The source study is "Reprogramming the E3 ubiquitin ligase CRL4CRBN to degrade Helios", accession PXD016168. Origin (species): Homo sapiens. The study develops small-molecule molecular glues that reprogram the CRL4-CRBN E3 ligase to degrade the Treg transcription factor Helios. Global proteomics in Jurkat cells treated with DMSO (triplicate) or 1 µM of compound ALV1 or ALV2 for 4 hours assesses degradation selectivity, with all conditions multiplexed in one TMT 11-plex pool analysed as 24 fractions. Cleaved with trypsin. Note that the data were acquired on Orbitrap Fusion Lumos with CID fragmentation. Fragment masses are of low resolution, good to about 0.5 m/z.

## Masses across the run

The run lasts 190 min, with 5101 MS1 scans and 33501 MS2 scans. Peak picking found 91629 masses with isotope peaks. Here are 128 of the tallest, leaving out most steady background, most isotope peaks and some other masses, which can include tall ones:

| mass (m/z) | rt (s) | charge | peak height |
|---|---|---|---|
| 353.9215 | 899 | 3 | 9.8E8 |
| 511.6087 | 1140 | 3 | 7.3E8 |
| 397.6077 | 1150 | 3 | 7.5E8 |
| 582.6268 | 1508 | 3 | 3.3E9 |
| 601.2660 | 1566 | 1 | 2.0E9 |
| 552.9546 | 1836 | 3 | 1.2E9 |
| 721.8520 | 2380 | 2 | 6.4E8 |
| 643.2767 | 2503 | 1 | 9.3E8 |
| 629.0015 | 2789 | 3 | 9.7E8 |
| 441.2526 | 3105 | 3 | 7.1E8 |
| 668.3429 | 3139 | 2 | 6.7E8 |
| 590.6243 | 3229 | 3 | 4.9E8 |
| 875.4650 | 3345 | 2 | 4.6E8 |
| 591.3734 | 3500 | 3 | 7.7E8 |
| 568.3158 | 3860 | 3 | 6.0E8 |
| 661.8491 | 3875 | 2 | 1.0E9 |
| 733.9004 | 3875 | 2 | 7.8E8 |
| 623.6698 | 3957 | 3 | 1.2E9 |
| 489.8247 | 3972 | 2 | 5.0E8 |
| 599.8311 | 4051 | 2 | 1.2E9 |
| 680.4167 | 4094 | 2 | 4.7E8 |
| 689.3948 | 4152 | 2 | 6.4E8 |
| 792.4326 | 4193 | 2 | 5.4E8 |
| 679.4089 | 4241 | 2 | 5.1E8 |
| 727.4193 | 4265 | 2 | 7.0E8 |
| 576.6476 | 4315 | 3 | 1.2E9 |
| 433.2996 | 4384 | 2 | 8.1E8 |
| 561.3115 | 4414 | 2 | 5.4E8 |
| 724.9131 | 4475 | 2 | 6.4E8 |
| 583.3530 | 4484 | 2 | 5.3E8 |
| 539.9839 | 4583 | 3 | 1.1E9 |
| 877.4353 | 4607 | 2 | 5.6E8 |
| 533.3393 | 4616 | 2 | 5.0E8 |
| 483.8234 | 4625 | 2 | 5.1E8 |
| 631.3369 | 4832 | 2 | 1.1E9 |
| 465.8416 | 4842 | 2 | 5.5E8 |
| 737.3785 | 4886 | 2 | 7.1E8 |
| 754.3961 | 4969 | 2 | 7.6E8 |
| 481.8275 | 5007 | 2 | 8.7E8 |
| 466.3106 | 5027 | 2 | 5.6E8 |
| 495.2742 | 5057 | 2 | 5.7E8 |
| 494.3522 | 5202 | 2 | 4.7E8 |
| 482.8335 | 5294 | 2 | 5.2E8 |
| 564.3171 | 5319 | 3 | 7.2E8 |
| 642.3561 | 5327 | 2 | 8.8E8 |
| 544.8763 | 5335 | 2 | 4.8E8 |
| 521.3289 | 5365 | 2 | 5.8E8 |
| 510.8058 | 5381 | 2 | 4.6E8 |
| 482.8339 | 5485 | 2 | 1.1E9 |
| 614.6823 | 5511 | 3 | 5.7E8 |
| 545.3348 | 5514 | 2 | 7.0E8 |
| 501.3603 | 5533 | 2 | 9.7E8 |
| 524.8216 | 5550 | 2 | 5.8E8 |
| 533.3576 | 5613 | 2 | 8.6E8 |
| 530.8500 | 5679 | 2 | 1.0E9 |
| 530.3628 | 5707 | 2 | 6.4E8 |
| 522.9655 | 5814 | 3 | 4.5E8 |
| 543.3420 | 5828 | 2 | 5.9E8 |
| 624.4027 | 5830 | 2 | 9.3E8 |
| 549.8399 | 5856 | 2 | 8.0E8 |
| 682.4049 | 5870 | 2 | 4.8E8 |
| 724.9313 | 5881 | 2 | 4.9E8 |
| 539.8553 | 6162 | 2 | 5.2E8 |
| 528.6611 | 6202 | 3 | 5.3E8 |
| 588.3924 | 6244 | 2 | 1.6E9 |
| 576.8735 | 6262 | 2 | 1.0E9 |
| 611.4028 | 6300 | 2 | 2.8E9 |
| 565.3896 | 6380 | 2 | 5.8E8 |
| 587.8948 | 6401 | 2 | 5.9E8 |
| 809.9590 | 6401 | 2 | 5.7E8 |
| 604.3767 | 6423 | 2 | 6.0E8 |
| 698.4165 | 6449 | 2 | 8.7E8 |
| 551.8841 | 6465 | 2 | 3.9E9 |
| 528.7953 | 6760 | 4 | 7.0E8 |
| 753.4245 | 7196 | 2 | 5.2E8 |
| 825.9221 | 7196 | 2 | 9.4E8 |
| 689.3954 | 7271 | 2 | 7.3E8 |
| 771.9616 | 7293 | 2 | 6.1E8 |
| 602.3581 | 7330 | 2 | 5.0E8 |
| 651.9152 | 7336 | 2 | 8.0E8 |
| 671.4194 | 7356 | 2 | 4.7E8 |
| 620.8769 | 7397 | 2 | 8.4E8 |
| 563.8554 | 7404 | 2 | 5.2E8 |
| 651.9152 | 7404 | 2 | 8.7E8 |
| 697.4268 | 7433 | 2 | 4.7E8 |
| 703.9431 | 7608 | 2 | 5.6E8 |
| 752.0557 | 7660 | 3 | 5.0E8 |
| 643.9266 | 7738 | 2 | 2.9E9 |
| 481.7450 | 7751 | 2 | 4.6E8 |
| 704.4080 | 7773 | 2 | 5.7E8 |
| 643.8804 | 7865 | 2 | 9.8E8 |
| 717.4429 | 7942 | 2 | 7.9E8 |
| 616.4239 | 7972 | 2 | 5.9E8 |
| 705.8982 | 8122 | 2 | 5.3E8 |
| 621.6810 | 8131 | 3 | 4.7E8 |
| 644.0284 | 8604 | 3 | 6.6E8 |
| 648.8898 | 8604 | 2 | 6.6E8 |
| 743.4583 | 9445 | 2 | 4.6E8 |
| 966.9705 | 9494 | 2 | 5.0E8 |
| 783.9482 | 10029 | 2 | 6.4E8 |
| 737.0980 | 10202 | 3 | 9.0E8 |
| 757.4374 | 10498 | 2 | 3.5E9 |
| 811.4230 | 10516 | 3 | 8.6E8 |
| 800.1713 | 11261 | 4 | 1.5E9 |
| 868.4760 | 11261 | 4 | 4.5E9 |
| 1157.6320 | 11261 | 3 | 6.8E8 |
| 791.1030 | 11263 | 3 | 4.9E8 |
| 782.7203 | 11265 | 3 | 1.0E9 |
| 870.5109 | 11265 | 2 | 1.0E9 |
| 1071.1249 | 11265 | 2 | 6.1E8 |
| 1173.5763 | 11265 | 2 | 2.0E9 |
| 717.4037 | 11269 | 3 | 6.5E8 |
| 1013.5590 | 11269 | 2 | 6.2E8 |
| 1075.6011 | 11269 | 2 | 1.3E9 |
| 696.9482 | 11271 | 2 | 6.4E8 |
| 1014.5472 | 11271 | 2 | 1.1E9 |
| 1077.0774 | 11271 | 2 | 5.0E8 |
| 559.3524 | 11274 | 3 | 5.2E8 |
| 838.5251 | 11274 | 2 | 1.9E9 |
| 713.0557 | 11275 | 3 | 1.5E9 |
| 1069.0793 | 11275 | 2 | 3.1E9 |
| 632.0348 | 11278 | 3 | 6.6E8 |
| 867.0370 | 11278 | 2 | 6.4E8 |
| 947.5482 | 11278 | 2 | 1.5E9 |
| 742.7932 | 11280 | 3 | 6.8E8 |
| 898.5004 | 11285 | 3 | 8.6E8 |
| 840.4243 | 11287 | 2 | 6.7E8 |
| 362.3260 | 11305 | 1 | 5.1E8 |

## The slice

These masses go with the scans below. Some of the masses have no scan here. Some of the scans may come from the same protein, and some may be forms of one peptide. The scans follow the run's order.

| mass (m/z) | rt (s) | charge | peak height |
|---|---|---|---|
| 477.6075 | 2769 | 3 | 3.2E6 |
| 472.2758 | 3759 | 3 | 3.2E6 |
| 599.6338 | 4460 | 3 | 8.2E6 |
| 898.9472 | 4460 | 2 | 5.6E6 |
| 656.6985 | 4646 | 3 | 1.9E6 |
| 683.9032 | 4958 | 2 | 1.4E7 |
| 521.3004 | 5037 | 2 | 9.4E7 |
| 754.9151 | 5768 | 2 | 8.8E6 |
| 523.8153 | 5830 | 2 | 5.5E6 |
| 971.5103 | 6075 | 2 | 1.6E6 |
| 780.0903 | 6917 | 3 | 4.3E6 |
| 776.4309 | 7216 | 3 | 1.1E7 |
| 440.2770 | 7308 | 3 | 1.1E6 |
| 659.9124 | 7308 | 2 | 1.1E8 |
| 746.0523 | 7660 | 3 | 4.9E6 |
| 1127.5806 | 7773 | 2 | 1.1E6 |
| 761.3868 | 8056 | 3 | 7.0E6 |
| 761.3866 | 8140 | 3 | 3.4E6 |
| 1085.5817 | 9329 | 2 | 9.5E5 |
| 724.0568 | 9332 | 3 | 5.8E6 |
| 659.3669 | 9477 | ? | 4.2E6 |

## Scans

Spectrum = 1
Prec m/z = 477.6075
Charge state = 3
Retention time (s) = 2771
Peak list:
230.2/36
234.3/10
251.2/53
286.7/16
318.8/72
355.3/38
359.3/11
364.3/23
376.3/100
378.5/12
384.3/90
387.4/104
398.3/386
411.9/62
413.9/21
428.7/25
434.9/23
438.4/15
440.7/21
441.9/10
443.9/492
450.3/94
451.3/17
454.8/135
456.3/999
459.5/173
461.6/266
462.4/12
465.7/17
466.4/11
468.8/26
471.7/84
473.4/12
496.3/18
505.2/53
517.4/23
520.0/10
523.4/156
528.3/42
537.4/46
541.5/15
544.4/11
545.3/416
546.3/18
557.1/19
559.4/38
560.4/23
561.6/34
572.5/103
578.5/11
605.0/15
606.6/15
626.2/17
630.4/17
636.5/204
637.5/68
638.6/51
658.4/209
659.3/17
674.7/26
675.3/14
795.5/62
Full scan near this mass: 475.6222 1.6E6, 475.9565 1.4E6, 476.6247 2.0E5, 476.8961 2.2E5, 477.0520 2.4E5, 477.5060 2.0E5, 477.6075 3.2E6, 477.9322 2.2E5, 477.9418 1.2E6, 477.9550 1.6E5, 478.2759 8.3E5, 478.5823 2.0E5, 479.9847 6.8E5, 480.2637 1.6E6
Marked peaks: y1 +K[+229.1629] = 376.3, y2 +M[+15.9949] = 523.4, y3 +L = 636.5, y3++ = 318.8, y4++ +H = 387.4, y5++ +I = 443.9, b3 +[+229.1629]-EGE = 545.3, b4 +I = 658.4, b5 +H = 795.5, b5++ = 398.3, b6++ +L = 454.8, a3 = 517.4, prec-H2O+++ = 471.7, b3 13C = 546.3, y3 13C = 637.5, b4 13C = 659.3
Proposed peptide: [+229.1629]-EGEIHLM[+15.9949]K[+229.1629], 99%
From: Nesprin-2 (SYNE2, Q8WXH0)

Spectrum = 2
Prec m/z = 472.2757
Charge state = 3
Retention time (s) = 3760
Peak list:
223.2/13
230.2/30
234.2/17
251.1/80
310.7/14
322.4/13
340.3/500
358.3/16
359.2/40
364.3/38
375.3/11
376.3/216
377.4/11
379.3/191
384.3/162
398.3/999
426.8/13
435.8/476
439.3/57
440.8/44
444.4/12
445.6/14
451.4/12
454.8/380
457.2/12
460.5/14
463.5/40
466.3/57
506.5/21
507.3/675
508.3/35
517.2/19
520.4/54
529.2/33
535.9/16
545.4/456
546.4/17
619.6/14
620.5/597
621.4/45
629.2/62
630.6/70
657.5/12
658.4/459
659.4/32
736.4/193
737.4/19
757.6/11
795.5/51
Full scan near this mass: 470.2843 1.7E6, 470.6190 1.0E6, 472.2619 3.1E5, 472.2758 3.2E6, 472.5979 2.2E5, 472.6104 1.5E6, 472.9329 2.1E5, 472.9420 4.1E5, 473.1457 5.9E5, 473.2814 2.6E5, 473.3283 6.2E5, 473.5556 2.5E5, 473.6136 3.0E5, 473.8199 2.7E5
Compared with scan 1, the neutral mass is about 16.00 Da lighter. The peaks in common include scan 1's b3, b4, b5, b6++ and y1. Shifted by that mass, divided by the ion's charge: scan 1's y2 to 507.3, y3 to 620.5, y4++ to 379.3, y5++ to 435.8.
Marked peaks: y1 +K[+229.1629] = 376.3, y2 +M = 507.3, y3 +L = 620.5, y4++ +H = 379.3, y5++ +I = 435.8, b1 +[+229.1629]-E = 359.2, b3 +GE = 545.4, b4 +I = 658.4, b5 +H = 795.5, b6++ +L = 454.8, b5++ or b2-H2O = 398.3, y1 13C = 377.4, y2 13C = 508.3, b3 13C = 546.4, y3 13C = 621.4, b4 13C = 659.4
Proposed peptide: [+229.1629]-EGEIHLMK[+229.1629], 99%
From: Nesprin-2 (SYNE2, Q8WXH0)

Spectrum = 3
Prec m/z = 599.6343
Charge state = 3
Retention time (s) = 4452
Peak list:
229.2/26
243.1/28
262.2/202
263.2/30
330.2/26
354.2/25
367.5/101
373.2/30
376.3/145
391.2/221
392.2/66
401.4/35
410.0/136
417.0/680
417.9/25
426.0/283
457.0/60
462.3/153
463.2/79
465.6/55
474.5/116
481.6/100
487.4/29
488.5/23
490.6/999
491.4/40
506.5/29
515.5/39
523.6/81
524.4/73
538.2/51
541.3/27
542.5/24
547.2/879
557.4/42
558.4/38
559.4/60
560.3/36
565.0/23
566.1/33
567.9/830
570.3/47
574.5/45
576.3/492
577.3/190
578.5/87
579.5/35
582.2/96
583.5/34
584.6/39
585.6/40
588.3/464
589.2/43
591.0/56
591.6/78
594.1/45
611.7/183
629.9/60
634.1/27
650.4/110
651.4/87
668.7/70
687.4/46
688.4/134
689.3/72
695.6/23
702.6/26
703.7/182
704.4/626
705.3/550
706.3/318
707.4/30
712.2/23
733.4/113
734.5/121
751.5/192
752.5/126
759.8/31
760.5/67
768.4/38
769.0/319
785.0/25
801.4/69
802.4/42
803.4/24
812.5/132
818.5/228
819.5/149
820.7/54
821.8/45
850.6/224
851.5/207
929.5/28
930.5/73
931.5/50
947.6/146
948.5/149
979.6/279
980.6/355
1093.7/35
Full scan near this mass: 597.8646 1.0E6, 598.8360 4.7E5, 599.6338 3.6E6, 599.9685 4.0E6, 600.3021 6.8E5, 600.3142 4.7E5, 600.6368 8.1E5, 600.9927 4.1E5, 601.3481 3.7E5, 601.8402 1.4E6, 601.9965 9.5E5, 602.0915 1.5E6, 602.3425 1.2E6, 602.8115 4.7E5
Marked peaks: y2 +SR = 262.2, y3 +E = 391.2, y4 +A = 462.3, y5 +N = 576.3, y6 +E = 705.3, y7 +L = 818.5, y7++ = 410.0, y8 +E = 947.6, y8++ = 474.5, y9++ +V = 523.6, y10++ +T = 574.5, b3 +[+229.1629]-ADA = 487.4, b4 +Y = 650.4, b5 +T = 751.5, b5++ = 376.3, b6 +V = 850.6, b7 +E = 979.6, b7++ = 490.6, b8++ +L = 547.2, b9++ +E = 611.7, y3-H2O = 373.2, y6-H2O = 687.4, y6-NH3 = 688.4, b5-H2O = 733.4, y3 13C = 392.2, y5 13C = 577.3, y6-NH3 13C = 689.3, y6 13C = 706.3, y7 13C = 819.5
Proposed peptide: [+229.1629]-ADAYTVELENAESR, 99%
From: Nesprin-2 (SYNE2, Q8WXH0)

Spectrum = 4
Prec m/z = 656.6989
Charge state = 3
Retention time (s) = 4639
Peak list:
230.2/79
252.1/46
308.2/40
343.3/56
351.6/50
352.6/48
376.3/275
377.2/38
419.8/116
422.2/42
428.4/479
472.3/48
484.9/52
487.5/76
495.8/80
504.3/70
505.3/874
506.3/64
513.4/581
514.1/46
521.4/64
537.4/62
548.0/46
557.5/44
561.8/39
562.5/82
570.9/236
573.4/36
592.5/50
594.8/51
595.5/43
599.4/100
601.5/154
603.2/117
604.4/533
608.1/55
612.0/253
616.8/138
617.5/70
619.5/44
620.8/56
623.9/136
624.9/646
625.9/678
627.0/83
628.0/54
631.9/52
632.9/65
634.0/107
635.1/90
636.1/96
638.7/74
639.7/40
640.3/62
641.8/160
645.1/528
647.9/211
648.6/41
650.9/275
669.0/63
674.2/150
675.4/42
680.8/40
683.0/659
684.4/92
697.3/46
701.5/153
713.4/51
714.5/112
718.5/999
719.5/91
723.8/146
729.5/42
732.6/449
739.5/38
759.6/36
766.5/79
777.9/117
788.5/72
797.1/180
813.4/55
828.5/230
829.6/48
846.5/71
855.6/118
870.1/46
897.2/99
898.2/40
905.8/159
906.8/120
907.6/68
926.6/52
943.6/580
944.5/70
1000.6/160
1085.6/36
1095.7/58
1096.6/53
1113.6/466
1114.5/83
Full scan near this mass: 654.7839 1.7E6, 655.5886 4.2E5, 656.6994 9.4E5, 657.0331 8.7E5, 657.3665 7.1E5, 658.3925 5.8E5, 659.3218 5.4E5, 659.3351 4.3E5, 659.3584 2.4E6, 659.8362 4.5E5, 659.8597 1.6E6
Marked peaks: y1 +K[+229.1629] = 376.3, y2 +E = 505.3, y3 +V = 604.4, y4 +N = 718.5, y5 +H = 855.6, y5++ = 428.4, y6++ +L = 484.9, y7++ +G = 513.4, y8++ +N[+0.9840] = 570.9, y10++ +IN = 684.4, y12++ +EE = 813.4, b1 +[+229.1629]-I = 343.3, b3 +EE = 601.5, b4 +I = 714.5, b5 +N = 828.5, b6 +N[+0.9840] = 943.6, b7 +G = 1000.6, b8 +L = 1113.6, b9++ +H = 625.9, b10++ +N = 683.0, b11++ +V = 732.6, b12++ +E = 797.1, y4-NH3 = 701.5, b8-H2O = 1095.7, b9-H2O++ = 616.8, a3 = 573.4, prec-H2O+++ = 650.9, y1 13C = 377.2, y2 13C = 506.3, y4 13C = 719.5, b5 13C = 829.6, b6 13C = 944.5, b8 13C = 1114.5
Proposed peptide: [+229.1629]-IEEINN[+0.9840]GLHNVEK[+229.1629], 99%
From: Nesprin-2 (SYNE2, Q8WXH0)

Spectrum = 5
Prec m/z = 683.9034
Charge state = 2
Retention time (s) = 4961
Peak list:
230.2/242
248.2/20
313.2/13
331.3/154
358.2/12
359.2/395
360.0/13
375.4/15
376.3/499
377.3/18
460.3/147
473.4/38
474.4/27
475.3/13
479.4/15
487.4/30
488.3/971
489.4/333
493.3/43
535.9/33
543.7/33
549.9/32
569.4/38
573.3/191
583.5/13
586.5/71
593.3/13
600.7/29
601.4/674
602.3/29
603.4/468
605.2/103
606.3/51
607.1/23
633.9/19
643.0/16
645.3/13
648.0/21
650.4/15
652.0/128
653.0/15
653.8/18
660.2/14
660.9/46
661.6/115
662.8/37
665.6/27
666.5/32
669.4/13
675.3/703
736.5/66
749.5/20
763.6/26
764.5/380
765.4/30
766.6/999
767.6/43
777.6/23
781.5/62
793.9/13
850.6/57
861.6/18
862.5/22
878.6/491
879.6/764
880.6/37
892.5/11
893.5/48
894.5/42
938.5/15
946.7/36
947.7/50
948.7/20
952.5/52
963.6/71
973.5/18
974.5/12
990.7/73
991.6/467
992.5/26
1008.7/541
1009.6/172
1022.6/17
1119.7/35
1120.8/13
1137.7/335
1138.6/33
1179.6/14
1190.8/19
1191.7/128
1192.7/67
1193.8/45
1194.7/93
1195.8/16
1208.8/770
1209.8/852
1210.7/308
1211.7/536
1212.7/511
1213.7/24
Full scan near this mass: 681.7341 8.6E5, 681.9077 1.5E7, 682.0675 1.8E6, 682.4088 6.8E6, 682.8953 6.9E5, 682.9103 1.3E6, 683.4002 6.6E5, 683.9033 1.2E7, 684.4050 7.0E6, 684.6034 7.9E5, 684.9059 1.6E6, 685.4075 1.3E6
Marked peaks: y1 +K[+229.1629] = 376.3, y3 +NL = 603.4, y4 +Y = 766.6, y5 +I = 879.6, y6 +E = 1008.7, b1 +[+229.1629]-E = 359.2, b2 +E = 488.3, b3 +I = 601.4, b4 +Y = 764.5, b5 +N = 878.6, b6 +L = 991.6, y3-NH3 = 586.5, y5-NH3 = 862.5, y6-H2O = 990.7, a1 = 331.3, a2 = 460.3, a3 = 573.3, a4 = 736.5, a6 = 963.6, prec-H2O++ = 675.3, y1 13C = 377.3, b3 13C = 602.3, b4 13C = 765.4, y4 13C = 767.6, y5 13C = 880.6, b6 13C = 992.5, y6 13C = 1009.6
Proposed peptide: [+229.1629]-EEIYNLK[+229.1629], 99%
From: Nesprin-2 (SYNE2, Q8WXH0)

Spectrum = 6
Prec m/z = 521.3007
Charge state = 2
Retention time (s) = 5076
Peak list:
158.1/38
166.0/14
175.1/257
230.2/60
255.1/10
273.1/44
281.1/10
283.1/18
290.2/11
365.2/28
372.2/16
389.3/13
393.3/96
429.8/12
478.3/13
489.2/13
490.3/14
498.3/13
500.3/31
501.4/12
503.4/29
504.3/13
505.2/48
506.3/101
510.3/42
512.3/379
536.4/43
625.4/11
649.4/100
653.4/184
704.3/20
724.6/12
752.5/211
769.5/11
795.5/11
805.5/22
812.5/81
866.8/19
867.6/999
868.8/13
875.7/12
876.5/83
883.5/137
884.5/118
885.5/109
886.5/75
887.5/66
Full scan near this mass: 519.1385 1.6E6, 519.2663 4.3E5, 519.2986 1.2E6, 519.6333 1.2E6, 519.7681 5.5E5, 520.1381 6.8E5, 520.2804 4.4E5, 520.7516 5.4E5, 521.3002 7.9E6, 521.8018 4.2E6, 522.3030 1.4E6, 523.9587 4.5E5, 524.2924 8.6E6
Marked peaks: nothing assigned
Proposed peptide: no peptide assigned

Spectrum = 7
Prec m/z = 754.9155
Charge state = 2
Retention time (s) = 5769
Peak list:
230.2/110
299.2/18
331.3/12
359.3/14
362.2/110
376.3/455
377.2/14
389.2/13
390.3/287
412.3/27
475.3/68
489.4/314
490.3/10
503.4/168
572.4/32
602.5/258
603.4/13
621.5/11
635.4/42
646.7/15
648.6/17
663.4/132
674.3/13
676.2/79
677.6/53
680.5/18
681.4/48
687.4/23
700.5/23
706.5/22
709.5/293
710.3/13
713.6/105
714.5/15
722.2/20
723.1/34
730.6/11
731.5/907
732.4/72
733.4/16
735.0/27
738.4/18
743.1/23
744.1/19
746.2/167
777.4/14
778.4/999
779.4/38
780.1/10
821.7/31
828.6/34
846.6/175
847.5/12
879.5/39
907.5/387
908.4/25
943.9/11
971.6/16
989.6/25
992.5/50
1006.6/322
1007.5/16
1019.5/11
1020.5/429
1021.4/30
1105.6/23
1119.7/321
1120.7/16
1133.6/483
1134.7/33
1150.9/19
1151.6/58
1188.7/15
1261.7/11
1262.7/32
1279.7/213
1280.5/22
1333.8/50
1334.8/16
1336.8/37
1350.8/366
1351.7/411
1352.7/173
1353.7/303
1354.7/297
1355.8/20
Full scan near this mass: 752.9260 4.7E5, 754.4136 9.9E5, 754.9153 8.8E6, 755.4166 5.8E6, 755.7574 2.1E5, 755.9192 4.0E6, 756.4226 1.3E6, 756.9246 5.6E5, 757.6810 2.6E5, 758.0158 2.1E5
Marked peaks: y1 +K[+229.1629] = 376.3, y2 +I = 489.4, y3 +I = 602.5, y4 +E = 731.5, y5 +D = 846.6, y6 +C[+57.0215] = 1006.6, y7 +L = 1119.7, b1 +[+229.1629]-C[+57.0215] = 390.3, b2 +L = 503.4, b3 +C[+57.0215] = 663.4, b4 +D = 778.4, b5 +E = 907.5, b6 +I = 1020.5, b7 +I = 1133.6, y4-H2O = 713.6, y5-H2O = 828.6, y6-NH3 = 989.6, a1 = 362.2, a2 = 475.3, a3 = 635.4, a5 = 879.5, a6 = 992.5, a7 = 1105.6, prec-H2O++ = 746.2, y1 13C = 377.2, y2 13C = 490.3, y3 13C = 603.4, y4 13C = 732.4, b4 13C = 779.4, y5 13C = 847.5, b5 13C = 908.4, y6 13C = 1007.5, b6 13C = 1021.4, y7 13C = 1120.7, b7 13C = 1134.7
Proposed peptide: [+229.1629]-C[+57.0215]LC[+57.0215]DEIIK[+229.1629], 99%
From: Nesprin-2 (SYNE2, Q8WXH0)

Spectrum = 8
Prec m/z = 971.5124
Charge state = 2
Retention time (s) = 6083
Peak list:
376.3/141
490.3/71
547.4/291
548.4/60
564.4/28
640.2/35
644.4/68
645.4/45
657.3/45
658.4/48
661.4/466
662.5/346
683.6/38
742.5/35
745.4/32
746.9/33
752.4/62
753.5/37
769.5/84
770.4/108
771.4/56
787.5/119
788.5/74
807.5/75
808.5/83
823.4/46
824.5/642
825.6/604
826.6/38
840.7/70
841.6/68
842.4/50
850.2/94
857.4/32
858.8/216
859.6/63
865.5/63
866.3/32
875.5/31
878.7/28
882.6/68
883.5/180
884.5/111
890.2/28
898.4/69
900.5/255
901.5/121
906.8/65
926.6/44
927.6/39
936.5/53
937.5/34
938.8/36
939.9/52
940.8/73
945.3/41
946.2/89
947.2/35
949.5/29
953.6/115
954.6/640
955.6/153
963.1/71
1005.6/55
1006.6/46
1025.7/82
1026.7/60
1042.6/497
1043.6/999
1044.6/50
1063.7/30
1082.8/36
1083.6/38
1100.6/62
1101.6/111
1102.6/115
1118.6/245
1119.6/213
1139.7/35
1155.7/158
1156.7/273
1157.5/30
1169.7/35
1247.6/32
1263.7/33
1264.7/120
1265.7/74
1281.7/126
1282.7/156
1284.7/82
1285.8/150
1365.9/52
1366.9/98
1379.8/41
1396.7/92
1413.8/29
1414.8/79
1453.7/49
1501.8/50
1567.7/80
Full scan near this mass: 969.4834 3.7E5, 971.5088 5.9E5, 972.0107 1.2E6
Marked peaks: y1 +K[+229.1629] = 376.3, y2 +N = 490.3, y3 +G = 547.4, y4 +N = 661.4, y5 +Y = 824.5, y7 +AF = 1042.6, y8 +I = 1155.7, y9 +E = 1284.7, y10 +E = 1413.8, y13++ +TNS = 858.8, b6 = 658.4, b7 +E = 787.5, b8 +I = 900.5, b10 +AF = 1118.6, b11 +Y = 1281.7, y4-NH3 = 644.4, y5-NH3 = 807.5, y10-NH3 = 1396.7, b7-H2O = 769.5, b7-NH3 = 770.4, b8-H2O = 882.6, b8-NH3 = 883.5, b10-H2O = 1100.6, b10-NH3 = 1101.6, b11-H2O = 1263.7, b11-NH3 = 1264.7, b9-H2O or y6-H2O = 953.6, y3 13C = 548.4, b7-NH3 13C = 771.4, b7 13C = 788.5, b8-NH3 13C = 884.5, b8 13C = 901.5, b10 13C = 1119.6, b11-NH3 13C = 1265.7
Proposed peptide: LITNSEEIAFYNGNK[+229.1629], 99%
From: ATP-binding cassette sub-family D member 3 (ABCD3, P28288)

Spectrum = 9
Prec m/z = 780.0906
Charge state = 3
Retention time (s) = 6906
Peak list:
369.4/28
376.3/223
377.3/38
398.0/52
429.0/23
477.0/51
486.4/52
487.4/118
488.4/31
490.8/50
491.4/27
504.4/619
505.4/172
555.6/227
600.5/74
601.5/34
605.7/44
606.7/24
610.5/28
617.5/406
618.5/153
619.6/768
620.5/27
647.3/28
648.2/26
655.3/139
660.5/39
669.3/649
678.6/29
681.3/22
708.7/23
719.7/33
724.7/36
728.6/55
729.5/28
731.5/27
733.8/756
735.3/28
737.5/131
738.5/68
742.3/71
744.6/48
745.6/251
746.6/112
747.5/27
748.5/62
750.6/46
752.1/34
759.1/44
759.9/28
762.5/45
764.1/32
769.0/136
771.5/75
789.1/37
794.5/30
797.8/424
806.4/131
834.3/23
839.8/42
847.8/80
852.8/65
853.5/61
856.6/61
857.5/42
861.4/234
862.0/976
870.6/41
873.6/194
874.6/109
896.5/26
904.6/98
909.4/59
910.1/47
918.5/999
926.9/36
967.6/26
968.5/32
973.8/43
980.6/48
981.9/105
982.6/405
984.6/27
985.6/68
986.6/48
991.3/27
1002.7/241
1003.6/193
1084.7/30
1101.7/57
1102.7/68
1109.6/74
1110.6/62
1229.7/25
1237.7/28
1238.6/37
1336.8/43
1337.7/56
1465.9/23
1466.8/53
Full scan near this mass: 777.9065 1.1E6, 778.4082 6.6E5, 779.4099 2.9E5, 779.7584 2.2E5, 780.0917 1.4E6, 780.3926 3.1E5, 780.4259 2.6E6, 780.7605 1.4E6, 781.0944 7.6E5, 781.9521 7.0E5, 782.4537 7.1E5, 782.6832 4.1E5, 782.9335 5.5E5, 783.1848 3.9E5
Marked peaks: y1 +K[+229.1629] = 376.3, y2 +Q = 504.4, y3 +I = 617.5, y4 +Q = 745.6, y5 +Q = 873.6, y6 +E = 1002.7, y7 +V = 1101.7, y8 +Q = 1229.7, y14++ = 991.3, b4 = 737.5, b5 +G = 794.5, b6 +W = 980.6, b7 +E = 1109.6, b7++ = 555.6, b8 +Q = 1237.7, b8++ = 619.6, b9 +V = 1336.8, b9++ = 669.3, b10 +E = 1465.9, b10++ = 733.8, b11++ +Q = 797.8, b13++ +QI = 918.5, y2-H2O = 486.4, y2-NH3 = 487.4, y6-H2O = 984.6, y6-NH3 = 985.6, b14++ or y14-H2O++ = 981.9, y1 13C = 377.3, y2-NH3 13C = 488.4, y2 13C = 505.4, y3 13C = 618.5, b4 13C = 738.5, y4 13C = 746.6, y5 13C = 874.6, y6-NH3 13C = 986.6, y6 13C = 1003.6, b7 13C = 1110.6
Proposed peptide: [+229.1629]-QLEHGWEQVEQQIQK[+229.1629], 99%
From: Nesprin-2 (SYNE2, Q8WXH0)

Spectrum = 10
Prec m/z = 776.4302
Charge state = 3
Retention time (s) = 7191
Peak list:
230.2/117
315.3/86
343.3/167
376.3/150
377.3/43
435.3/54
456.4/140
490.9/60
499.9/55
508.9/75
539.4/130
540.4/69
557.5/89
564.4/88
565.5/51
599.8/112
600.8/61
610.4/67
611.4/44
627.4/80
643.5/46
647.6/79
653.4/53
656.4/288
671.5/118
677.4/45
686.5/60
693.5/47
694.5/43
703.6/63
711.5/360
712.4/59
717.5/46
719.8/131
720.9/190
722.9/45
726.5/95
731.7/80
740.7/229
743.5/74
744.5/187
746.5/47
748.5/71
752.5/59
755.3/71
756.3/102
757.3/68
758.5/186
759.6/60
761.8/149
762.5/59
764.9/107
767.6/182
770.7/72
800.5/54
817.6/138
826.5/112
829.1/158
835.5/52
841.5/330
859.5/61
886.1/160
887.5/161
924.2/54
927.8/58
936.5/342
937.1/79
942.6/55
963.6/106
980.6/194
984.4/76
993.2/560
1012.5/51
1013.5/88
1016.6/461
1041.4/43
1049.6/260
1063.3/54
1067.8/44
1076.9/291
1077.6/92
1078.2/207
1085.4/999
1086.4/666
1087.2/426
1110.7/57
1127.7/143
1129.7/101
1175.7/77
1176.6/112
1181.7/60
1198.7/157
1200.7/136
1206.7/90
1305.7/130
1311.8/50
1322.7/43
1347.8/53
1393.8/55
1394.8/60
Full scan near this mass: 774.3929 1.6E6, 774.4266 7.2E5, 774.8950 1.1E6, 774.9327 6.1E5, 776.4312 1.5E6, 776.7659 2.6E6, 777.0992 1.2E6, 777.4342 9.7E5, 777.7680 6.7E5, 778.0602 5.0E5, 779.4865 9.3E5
Marked peaks: y4 = 703.6, y5 +N = 817.6, y6 +Y = 980.6, y6++ = 490.9, y7 +F = 1127.7, y7++ = 564.4, y8 +A = 1198.7, y8++ = 599.8, y9 +I = 1311.8, y9++ = 656.4, y10++ +E = 720.9, y12++ +SE = 829.1, y13++ +N = 886.1, y14++ +T = 936.5, y15++ +I = 993.2, b1 +[+229.1629]-L = 343.3, b2 +I = 456.4, b3 +T = 557.5, b4 +N = 671.5, b5 +S = 758.5, b6 +E = 887.5, b7 +E = 1016.6, b8 +I = 1129.7, b9 +A = 1200.7, b10 +F = 1347.8, b11++ +Y = 756.3, b13++ +NG = 841.5, b15++ +NK[+229.1629] = 1077.6, y4-NH3 = 686.5, y5-NH3 = 800.5, y6-NH3 = 963.6, y7-NH3 = 1110.7, b3-H2O = 539.4, a1 = 315.3, a4 = 643.5, a6 = 859.5, b5 13C = 759.6
Proposed peptide: [+229.1629]-LITNSEEIAFYNGNK[+229.1629]R, 99%
From: ATP-binding cassette sub-family D member 3 (ABCD3, P28288)

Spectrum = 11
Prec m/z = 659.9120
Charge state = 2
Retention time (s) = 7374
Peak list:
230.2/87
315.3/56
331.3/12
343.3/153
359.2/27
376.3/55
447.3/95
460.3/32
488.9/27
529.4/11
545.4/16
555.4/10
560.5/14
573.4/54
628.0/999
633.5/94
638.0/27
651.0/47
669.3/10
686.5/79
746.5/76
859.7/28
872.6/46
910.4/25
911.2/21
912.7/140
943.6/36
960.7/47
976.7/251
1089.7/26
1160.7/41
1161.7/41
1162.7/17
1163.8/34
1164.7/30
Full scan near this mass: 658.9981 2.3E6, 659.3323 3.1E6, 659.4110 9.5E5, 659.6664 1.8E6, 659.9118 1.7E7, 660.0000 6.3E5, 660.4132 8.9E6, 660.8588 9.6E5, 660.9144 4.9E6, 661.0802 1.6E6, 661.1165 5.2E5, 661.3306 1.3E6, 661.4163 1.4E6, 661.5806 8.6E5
Marked peaks: y1 +K[+229.1629] = 376.3, y2 +A = 447.3, y3 +W = 633.5, y4 +L = 746.5, y5 +I = 859.7, y6 +T = 960.7, b1 +[+229.1629]-E = 359.2, b2 +T = 460.3, b3 +I = 573.4, b4 +L = 686.5, b5 +W = 872.6, b3-H2O = 555.4, a1 = 331.3, a3 = 545.4, prec-H2O++ = 651.0
Proposed peptide: [+229.1629]-ETILWAK[+229.1629], 99%
From: Nesprin-2 (SYNE2, Q8WXH0)

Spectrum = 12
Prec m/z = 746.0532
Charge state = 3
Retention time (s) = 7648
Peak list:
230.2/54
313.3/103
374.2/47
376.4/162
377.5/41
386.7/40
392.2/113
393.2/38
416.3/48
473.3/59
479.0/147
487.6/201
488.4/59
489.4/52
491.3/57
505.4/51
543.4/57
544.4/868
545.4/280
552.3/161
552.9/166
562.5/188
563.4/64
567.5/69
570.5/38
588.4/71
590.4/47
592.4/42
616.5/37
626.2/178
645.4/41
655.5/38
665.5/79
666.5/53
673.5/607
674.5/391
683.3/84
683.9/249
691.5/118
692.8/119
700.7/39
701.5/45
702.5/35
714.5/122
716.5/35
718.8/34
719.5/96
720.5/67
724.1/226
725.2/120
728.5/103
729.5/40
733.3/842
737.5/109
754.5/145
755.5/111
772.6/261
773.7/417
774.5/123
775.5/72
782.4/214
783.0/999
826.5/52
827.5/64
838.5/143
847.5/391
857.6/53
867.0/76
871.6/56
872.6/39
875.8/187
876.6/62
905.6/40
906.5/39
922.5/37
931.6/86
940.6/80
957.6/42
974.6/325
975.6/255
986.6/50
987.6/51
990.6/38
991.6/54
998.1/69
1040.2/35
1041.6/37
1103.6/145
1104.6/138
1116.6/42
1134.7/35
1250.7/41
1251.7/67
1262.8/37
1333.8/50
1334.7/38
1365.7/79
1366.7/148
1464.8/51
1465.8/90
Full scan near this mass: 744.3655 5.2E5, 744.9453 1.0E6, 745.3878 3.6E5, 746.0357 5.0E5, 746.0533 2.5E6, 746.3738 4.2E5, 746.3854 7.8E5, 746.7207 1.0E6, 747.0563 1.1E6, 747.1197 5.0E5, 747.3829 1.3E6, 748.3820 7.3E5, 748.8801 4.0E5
Marked peaks: nothing assigned
Proposed peptide: unassigned

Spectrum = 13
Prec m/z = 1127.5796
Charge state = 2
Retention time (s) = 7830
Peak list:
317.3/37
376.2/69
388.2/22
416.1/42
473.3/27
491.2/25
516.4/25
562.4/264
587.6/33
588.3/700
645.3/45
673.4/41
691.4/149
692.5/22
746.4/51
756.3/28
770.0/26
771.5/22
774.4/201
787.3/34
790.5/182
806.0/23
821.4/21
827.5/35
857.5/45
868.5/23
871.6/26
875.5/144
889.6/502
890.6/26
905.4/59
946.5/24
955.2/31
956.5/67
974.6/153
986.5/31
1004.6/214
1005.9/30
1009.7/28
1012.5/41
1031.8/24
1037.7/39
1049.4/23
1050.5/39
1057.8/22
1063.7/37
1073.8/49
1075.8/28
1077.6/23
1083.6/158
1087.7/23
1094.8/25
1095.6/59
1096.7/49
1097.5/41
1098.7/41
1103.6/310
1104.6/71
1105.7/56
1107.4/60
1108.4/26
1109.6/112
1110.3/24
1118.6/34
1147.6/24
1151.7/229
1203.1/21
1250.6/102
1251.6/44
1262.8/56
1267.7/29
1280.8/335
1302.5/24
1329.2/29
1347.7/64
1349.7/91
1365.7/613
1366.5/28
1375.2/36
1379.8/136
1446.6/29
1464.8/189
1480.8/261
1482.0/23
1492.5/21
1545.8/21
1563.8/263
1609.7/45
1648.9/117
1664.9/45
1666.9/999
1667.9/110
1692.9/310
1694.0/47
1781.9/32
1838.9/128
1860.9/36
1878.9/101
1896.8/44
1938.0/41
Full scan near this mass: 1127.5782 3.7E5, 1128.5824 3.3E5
Marked peaks: y1 +K[+229.1629] = 376.2, y3 +GE = 562.4, y4 +E = 691.4, y5 +V = 790.5, y6 +V = 889.6, y7 +D = 1004.6, y8 +F = 1151.7, y9 +E = 1280.8, y10 +V = 1379.8, y11 +T = 1480.8, y13 +GE = 1666.9, y14 +D = 1781.9, y15 +G = 1838.9, y16 +V = 1938.0, b1 +[+229.1629]-S = 317.3, b3 +VG = 473.3, b4 +D = 588.3, b5 +G = 645.3, b6 +E = 774.4, b7 +T = 875.5, b8 +V = 974.6, b9 +E = 1103.6, b10 +F = 1250.6, b11 +D = 1365.7, b12 +V = 1464.8, b13 +V = 1563.8, b14 +E = 1692.9, b16 +GE = 1878.9, y4-H2O = 673.4, y6-H2O = 871.6, y13-H2O = 1648.9, b7-H2O = 857.5, b8-H2O = 956.5, b11-H2O = 1347.7, b13-H2O = 1545.8, b16-H2O = 1860.9, a6 = 746.4, a8 = 946.5, a14 = 1664.9, prec-H2O++ = 1118.6, y4 13C = 692.5, y6 13C = 890.6, b9 13C = 1104.6, b10 13C = 1251.6, y11 13C = 1482.0, y13 13C = 1667.9, b14 13C = 1694.0
Proposed peptide: [+229.1629]-SVGDGETVEFDVVEGEK[+229.1629], 99%
From: Y-box-binding protein 1 (YBX1, P67809) (or a close relative)

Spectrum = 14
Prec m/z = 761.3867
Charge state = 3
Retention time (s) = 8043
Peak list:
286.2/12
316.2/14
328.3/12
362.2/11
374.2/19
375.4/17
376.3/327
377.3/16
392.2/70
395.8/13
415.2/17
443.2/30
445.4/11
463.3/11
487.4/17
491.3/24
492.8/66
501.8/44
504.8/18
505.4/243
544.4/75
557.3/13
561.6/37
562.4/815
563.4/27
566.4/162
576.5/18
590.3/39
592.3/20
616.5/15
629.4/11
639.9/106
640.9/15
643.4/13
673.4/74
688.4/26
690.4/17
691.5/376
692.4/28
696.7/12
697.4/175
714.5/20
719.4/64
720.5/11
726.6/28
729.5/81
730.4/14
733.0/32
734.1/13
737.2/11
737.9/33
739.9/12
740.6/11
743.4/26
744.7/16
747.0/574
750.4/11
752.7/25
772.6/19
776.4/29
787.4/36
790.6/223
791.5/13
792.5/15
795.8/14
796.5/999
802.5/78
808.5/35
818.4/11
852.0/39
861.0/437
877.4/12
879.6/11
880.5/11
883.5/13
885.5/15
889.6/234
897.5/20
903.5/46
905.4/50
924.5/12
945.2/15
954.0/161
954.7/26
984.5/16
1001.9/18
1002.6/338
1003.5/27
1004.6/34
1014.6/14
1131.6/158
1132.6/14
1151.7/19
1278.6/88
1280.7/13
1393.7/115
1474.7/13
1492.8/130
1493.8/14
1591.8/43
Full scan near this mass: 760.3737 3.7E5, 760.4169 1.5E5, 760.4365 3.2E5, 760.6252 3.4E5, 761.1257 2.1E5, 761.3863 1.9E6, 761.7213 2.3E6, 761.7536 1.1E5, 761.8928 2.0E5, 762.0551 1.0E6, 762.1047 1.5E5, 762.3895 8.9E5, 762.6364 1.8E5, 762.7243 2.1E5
Against scan 13, the neutral mass is about 27.99 Da heavier. Shared peaks include that scan's y1, y3, y4, y5, y6 and y7. Shifted by that mass: that scan's b6 to 802.5, b7 to 903.5, b8 to 1002.6, b9 to 1131.6, b10 to 1278.6.
Marked peaks: y1 +K[+229.1629] = 376.3, y2 +E = 505.4, y3 +G = 562.4, y4 +E = 691.5, y5 +V = 790.6, y6 +V = 889.6, y7 +D = 1004.6, b6 = 802.5, b7 +T = 903.5, b8 +V = 1002.6, b8++ = 501.8, b9 +E = 1131.6, b9++ = 566.4, b10 +F = 1278.6, b10++ = 639.9, b11 +D = 1393.7, b11++ = 697.4, b12 +V = 1492.8, b12++ = 747.0, b13 +V = 1591.8, b13++ = 796.5, b14++ +E = 861.0, b16++ +GE = 954.0, y3-H2O = 544.4, b8-H2O++ = 492.8, b11-H2O++ = 688.4, b12-H2O++ = 737.9, b13-H2O++ = 787.4, b14-H2O++ = 852.0, y1 13C = 377.3, y3 13C = 563.4, y4 13C = 692.4, y5 13C = 791.5, b8 13C = 1003.5, b9 13C = 1132.6, b12 13C = 1493.8
Proposed peptide: [+229.1629]-S[+27.9949]VGDGETVEFDVVEGEK[+229.1629], 75%
From: Y-box-binding protein 1 (YBX1, P67809) (or a close relative), if the peptide is right

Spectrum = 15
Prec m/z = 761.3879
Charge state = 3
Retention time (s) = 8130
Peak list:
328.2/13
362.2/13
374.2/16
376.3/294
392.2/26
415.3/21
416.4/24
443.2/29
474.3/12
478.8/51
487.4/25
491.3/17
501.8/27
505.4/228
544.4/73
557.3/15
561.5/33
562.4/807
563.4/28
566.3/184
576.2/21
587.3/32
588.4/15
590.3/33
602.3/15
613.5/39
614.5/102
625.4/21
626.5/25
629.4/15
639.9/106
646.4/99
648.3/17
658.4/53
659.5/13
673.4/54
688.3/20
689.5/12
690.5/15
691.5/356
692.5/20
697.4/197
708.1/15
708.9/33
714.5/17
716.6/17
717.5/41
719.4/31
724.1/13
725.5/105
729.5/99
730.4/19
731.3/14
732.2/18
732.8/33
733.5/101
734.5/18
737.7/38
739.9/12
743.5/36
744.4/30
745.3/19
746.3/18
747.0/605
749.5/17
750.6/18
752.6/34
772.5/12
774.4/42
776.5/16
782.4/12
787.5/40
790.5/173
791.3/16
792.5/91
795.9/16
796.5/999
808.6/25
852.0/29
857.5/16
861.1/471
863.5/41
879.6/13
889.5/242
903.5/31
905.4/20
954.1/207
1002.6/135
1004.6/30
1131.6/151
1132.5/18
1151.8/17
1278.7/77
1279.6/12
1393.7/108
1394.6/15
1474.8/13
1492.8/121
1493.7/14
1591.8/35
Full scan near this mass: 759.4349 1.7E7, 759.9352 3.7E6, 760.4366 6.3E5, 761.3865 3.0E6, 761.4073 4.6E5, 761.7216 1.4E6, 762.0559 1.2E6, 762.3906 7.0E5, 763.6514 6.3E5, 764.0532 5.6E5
Against scan 13, the neutral mass is about 28.00 Da heavier. The peaks in common include that scan's b6, y1, y3, y4, y5 and y7. Shifted by that mass: scan 13's b7 to 903.5, b8 to 1002.6, b9 to 1131.6, b10 to 1278.7, b11 to 1393.7.
Marked peaks: y1 +K[+229.1629] = 376.3, y2 +E = 505.4, y3 +G = 562.4, y4 +E = 691.5, y5 +V = 790.5, y7 +DV = 1004.6, b2 +[+229.1629]-SV = 416.4, b6 = 774.4, b7 +T[+27.9949] = 903.5, b8 +V = 1002.6, b8++ = 501.8, b9 +E = 1131.6, b9++ = 566.3, b10 +F = 1278.7, b10++ = 639.9, b11 +D = 1393.7, b11++ = 697.4, b12 +V = 1492.8, b12++ = 747.0, b13 +V = 1591.8, b13++ = 796.5, b14++ +E = 861.1, b16++ +GE = 954.1, y2-H2O = 487.4, y3-H2O = 544.4, y4-H2O = 673.4, b13-H2O++ = 787.5, b14-H2O++ = 852.0, y6 or b15++ = 889.5, y3 13C = 563.4, y4 13C = 692.5, y5 13C = 791.3, b9 13C = 1132.5, b10 13C = 1279.6, b11 13C = 1394.6, b12 13C = 1493.7
Proposed peptide: [+229.1629]-SVGDGET[+27.9949]VEFDVVEGEK[+229.1629], 90%
From: Y-box-binding protein 1 (YBX1, P67809) (or a close relative)

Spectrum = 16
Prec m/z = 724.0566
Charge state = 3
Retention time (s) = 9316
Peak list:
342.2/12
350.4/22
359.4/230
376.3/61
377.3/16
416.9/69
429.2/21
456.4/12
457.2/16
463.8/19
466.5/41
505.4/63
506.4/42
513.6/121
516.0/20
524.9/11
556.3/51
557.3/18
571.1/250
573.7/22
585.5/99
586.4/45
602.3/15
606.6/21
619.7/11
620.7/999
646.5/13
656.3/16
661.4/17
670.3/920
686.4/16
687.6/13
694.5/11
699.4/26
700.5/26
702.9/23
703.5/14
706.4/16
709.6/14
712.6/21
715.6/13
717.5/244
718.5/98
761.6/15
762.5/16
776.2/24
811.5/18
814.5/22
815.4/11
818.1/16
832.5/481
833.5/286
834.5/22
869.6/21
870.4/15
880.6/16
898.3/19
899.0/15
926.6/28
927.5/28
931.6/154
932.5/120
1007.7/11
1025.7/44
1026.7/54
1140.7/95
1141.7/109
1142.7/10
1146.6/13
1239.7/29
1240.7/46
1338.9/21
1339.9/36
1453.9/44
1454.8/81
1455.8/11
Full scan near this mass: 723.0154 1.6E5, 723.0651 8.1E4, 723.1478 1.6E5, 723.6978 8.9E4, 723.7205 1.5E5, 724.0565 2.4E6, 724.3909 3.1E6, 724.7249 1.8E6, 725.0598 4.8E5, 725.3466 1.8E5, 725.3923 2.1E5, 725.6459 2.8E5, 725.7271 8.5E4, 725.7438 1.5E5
Marked peaks: y1 +K[+229.1629] = 376.3, y2 +E = 505.4, y4 +PD = 717.5, y5 +D = 832.5, y5++ = 416.9, y6 +V = 931.6, y6++ = 466.5, y8++ +DV = 573.7, b3 +[+229.1629]-LLE = 585.5, b6 +PED = 926.6, b7 +V = 1025.7, b7++ = 513.6, b8 +D = 1140.7, b8++ = 571.1, b9 +V = 1239.7, b9++ = 620.7, b10 +V = 1338.9, b10++ = 670.3, b11 +D = 1453.9, b12++ +P = 776.2, y4-H2O = 699.4, y4-NH3 = 700.5, y5-H2O = 814.5, y4++ or y1-NH3 = 359.4, y1 13C = 377.3, b3 13C = 586.4, y4 13C = 718.5, y5-H2O 13C = 815.4
Proposed peptide: [+229.1629]-LLEPEDVDVVDPDEK[+229.1629], 99%
From: Nesprin-2 (SYNE2, Q8WXH0)

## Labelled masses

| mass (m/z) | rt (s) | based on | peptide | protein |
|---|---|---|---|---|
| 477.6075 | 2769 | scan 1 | [+229.1629]-EGEIHLM[+15.9949]K[+229.1629] | SYNE2 |
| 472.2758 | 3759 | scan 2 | [+229.1629]-EGEIHLMK[+229.1629] | SYNE2 |
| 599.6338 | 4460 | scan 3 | [+229.1629]-ADAYTVELENAESR | SYNE2 |
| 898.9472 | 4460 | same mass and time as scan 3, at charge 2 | [+229.1629]-ADAYTVELENAESR | SYNE2 |
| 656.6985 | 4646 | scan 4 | [+229.1629]-IEEINN[+0.9840]GLHNVEK[+229.1629] | SYNE2 |
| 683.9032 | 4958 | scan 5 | [+229.1629]-EEIYNLK[+229.1629] | SYNE2 |
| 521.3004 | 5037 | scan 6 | unassigned | - |
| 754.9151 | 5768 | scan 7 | [+229.1629]-C[+57.0215]LC[+57.0215]DEIIK[+229.1629] | SYNE2 |
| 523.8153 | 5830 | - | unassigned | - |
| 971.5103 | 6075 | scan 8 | LITNSEEIAFYNGNK[+229.1629] | ABCD3 |
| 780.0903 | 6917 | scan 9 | [+229.1629]-QLEHGWEQVEQQIQK[+229.1629] | SYNE2 |
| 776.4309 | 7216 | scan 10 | [+229.1629]-LITNSEEIAFYNGNK[+229.1629]R | ABCD3 |
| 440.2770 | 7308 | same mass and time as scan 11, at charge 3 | [+229.1629]-ETILWAK[+229.1629] | SYNE2 |
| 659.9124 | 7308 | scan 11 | [+229.1629]-ETILWAK[+229.1629] | SYNE2 |
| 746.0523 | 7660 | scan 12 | unassigned | - |
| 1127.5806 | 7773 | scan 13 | [+229.1629]-SVGDGETVEFDVVEGEK[+229.1629] | YBX1 (or a close relative) |
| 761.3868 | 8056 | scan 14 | [+229.1629]-S[+27.9949]VGDGETVEFDVVEGEK[+229.1629] (uncertain) | YBX1 (or a close relative), if the peptide is right |
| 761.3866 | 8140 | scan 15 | [+229.1629]-SVGDGET[+27.9949]VEFDVVEGEK[+229.1629] | YBX1 (or a close relative) |
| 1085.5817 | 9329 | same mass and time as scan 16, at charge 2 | [+229.1629]-LLEPEDVDVVDPDEK[+229.1629] | SYNE2 |
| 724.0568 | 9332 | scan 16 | [+229.1629]-LLEPEDVDVVDPDEK[+229.1629] | SYNE2 |
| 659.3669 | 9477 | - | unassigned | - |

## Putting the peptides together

- Scans 1, 2, 3, 4, 5, 7, 9, 11 and 16: 8 peptides of Nesprin-2 (SYNE2, Q8WXH0). These scans cover residues 258-272, 1364-1371, 2602-2616, 2738-2744, 2979-2985, 3096-3103, 3692-3704 and 4675-4688 of its 6885 residues.
- Scans 8 and 10: 2 peptides of ATP-binding cassette sub-family D member 3 (ABCD3, P28288). These scans cover residues 272-287 of its 659 residues.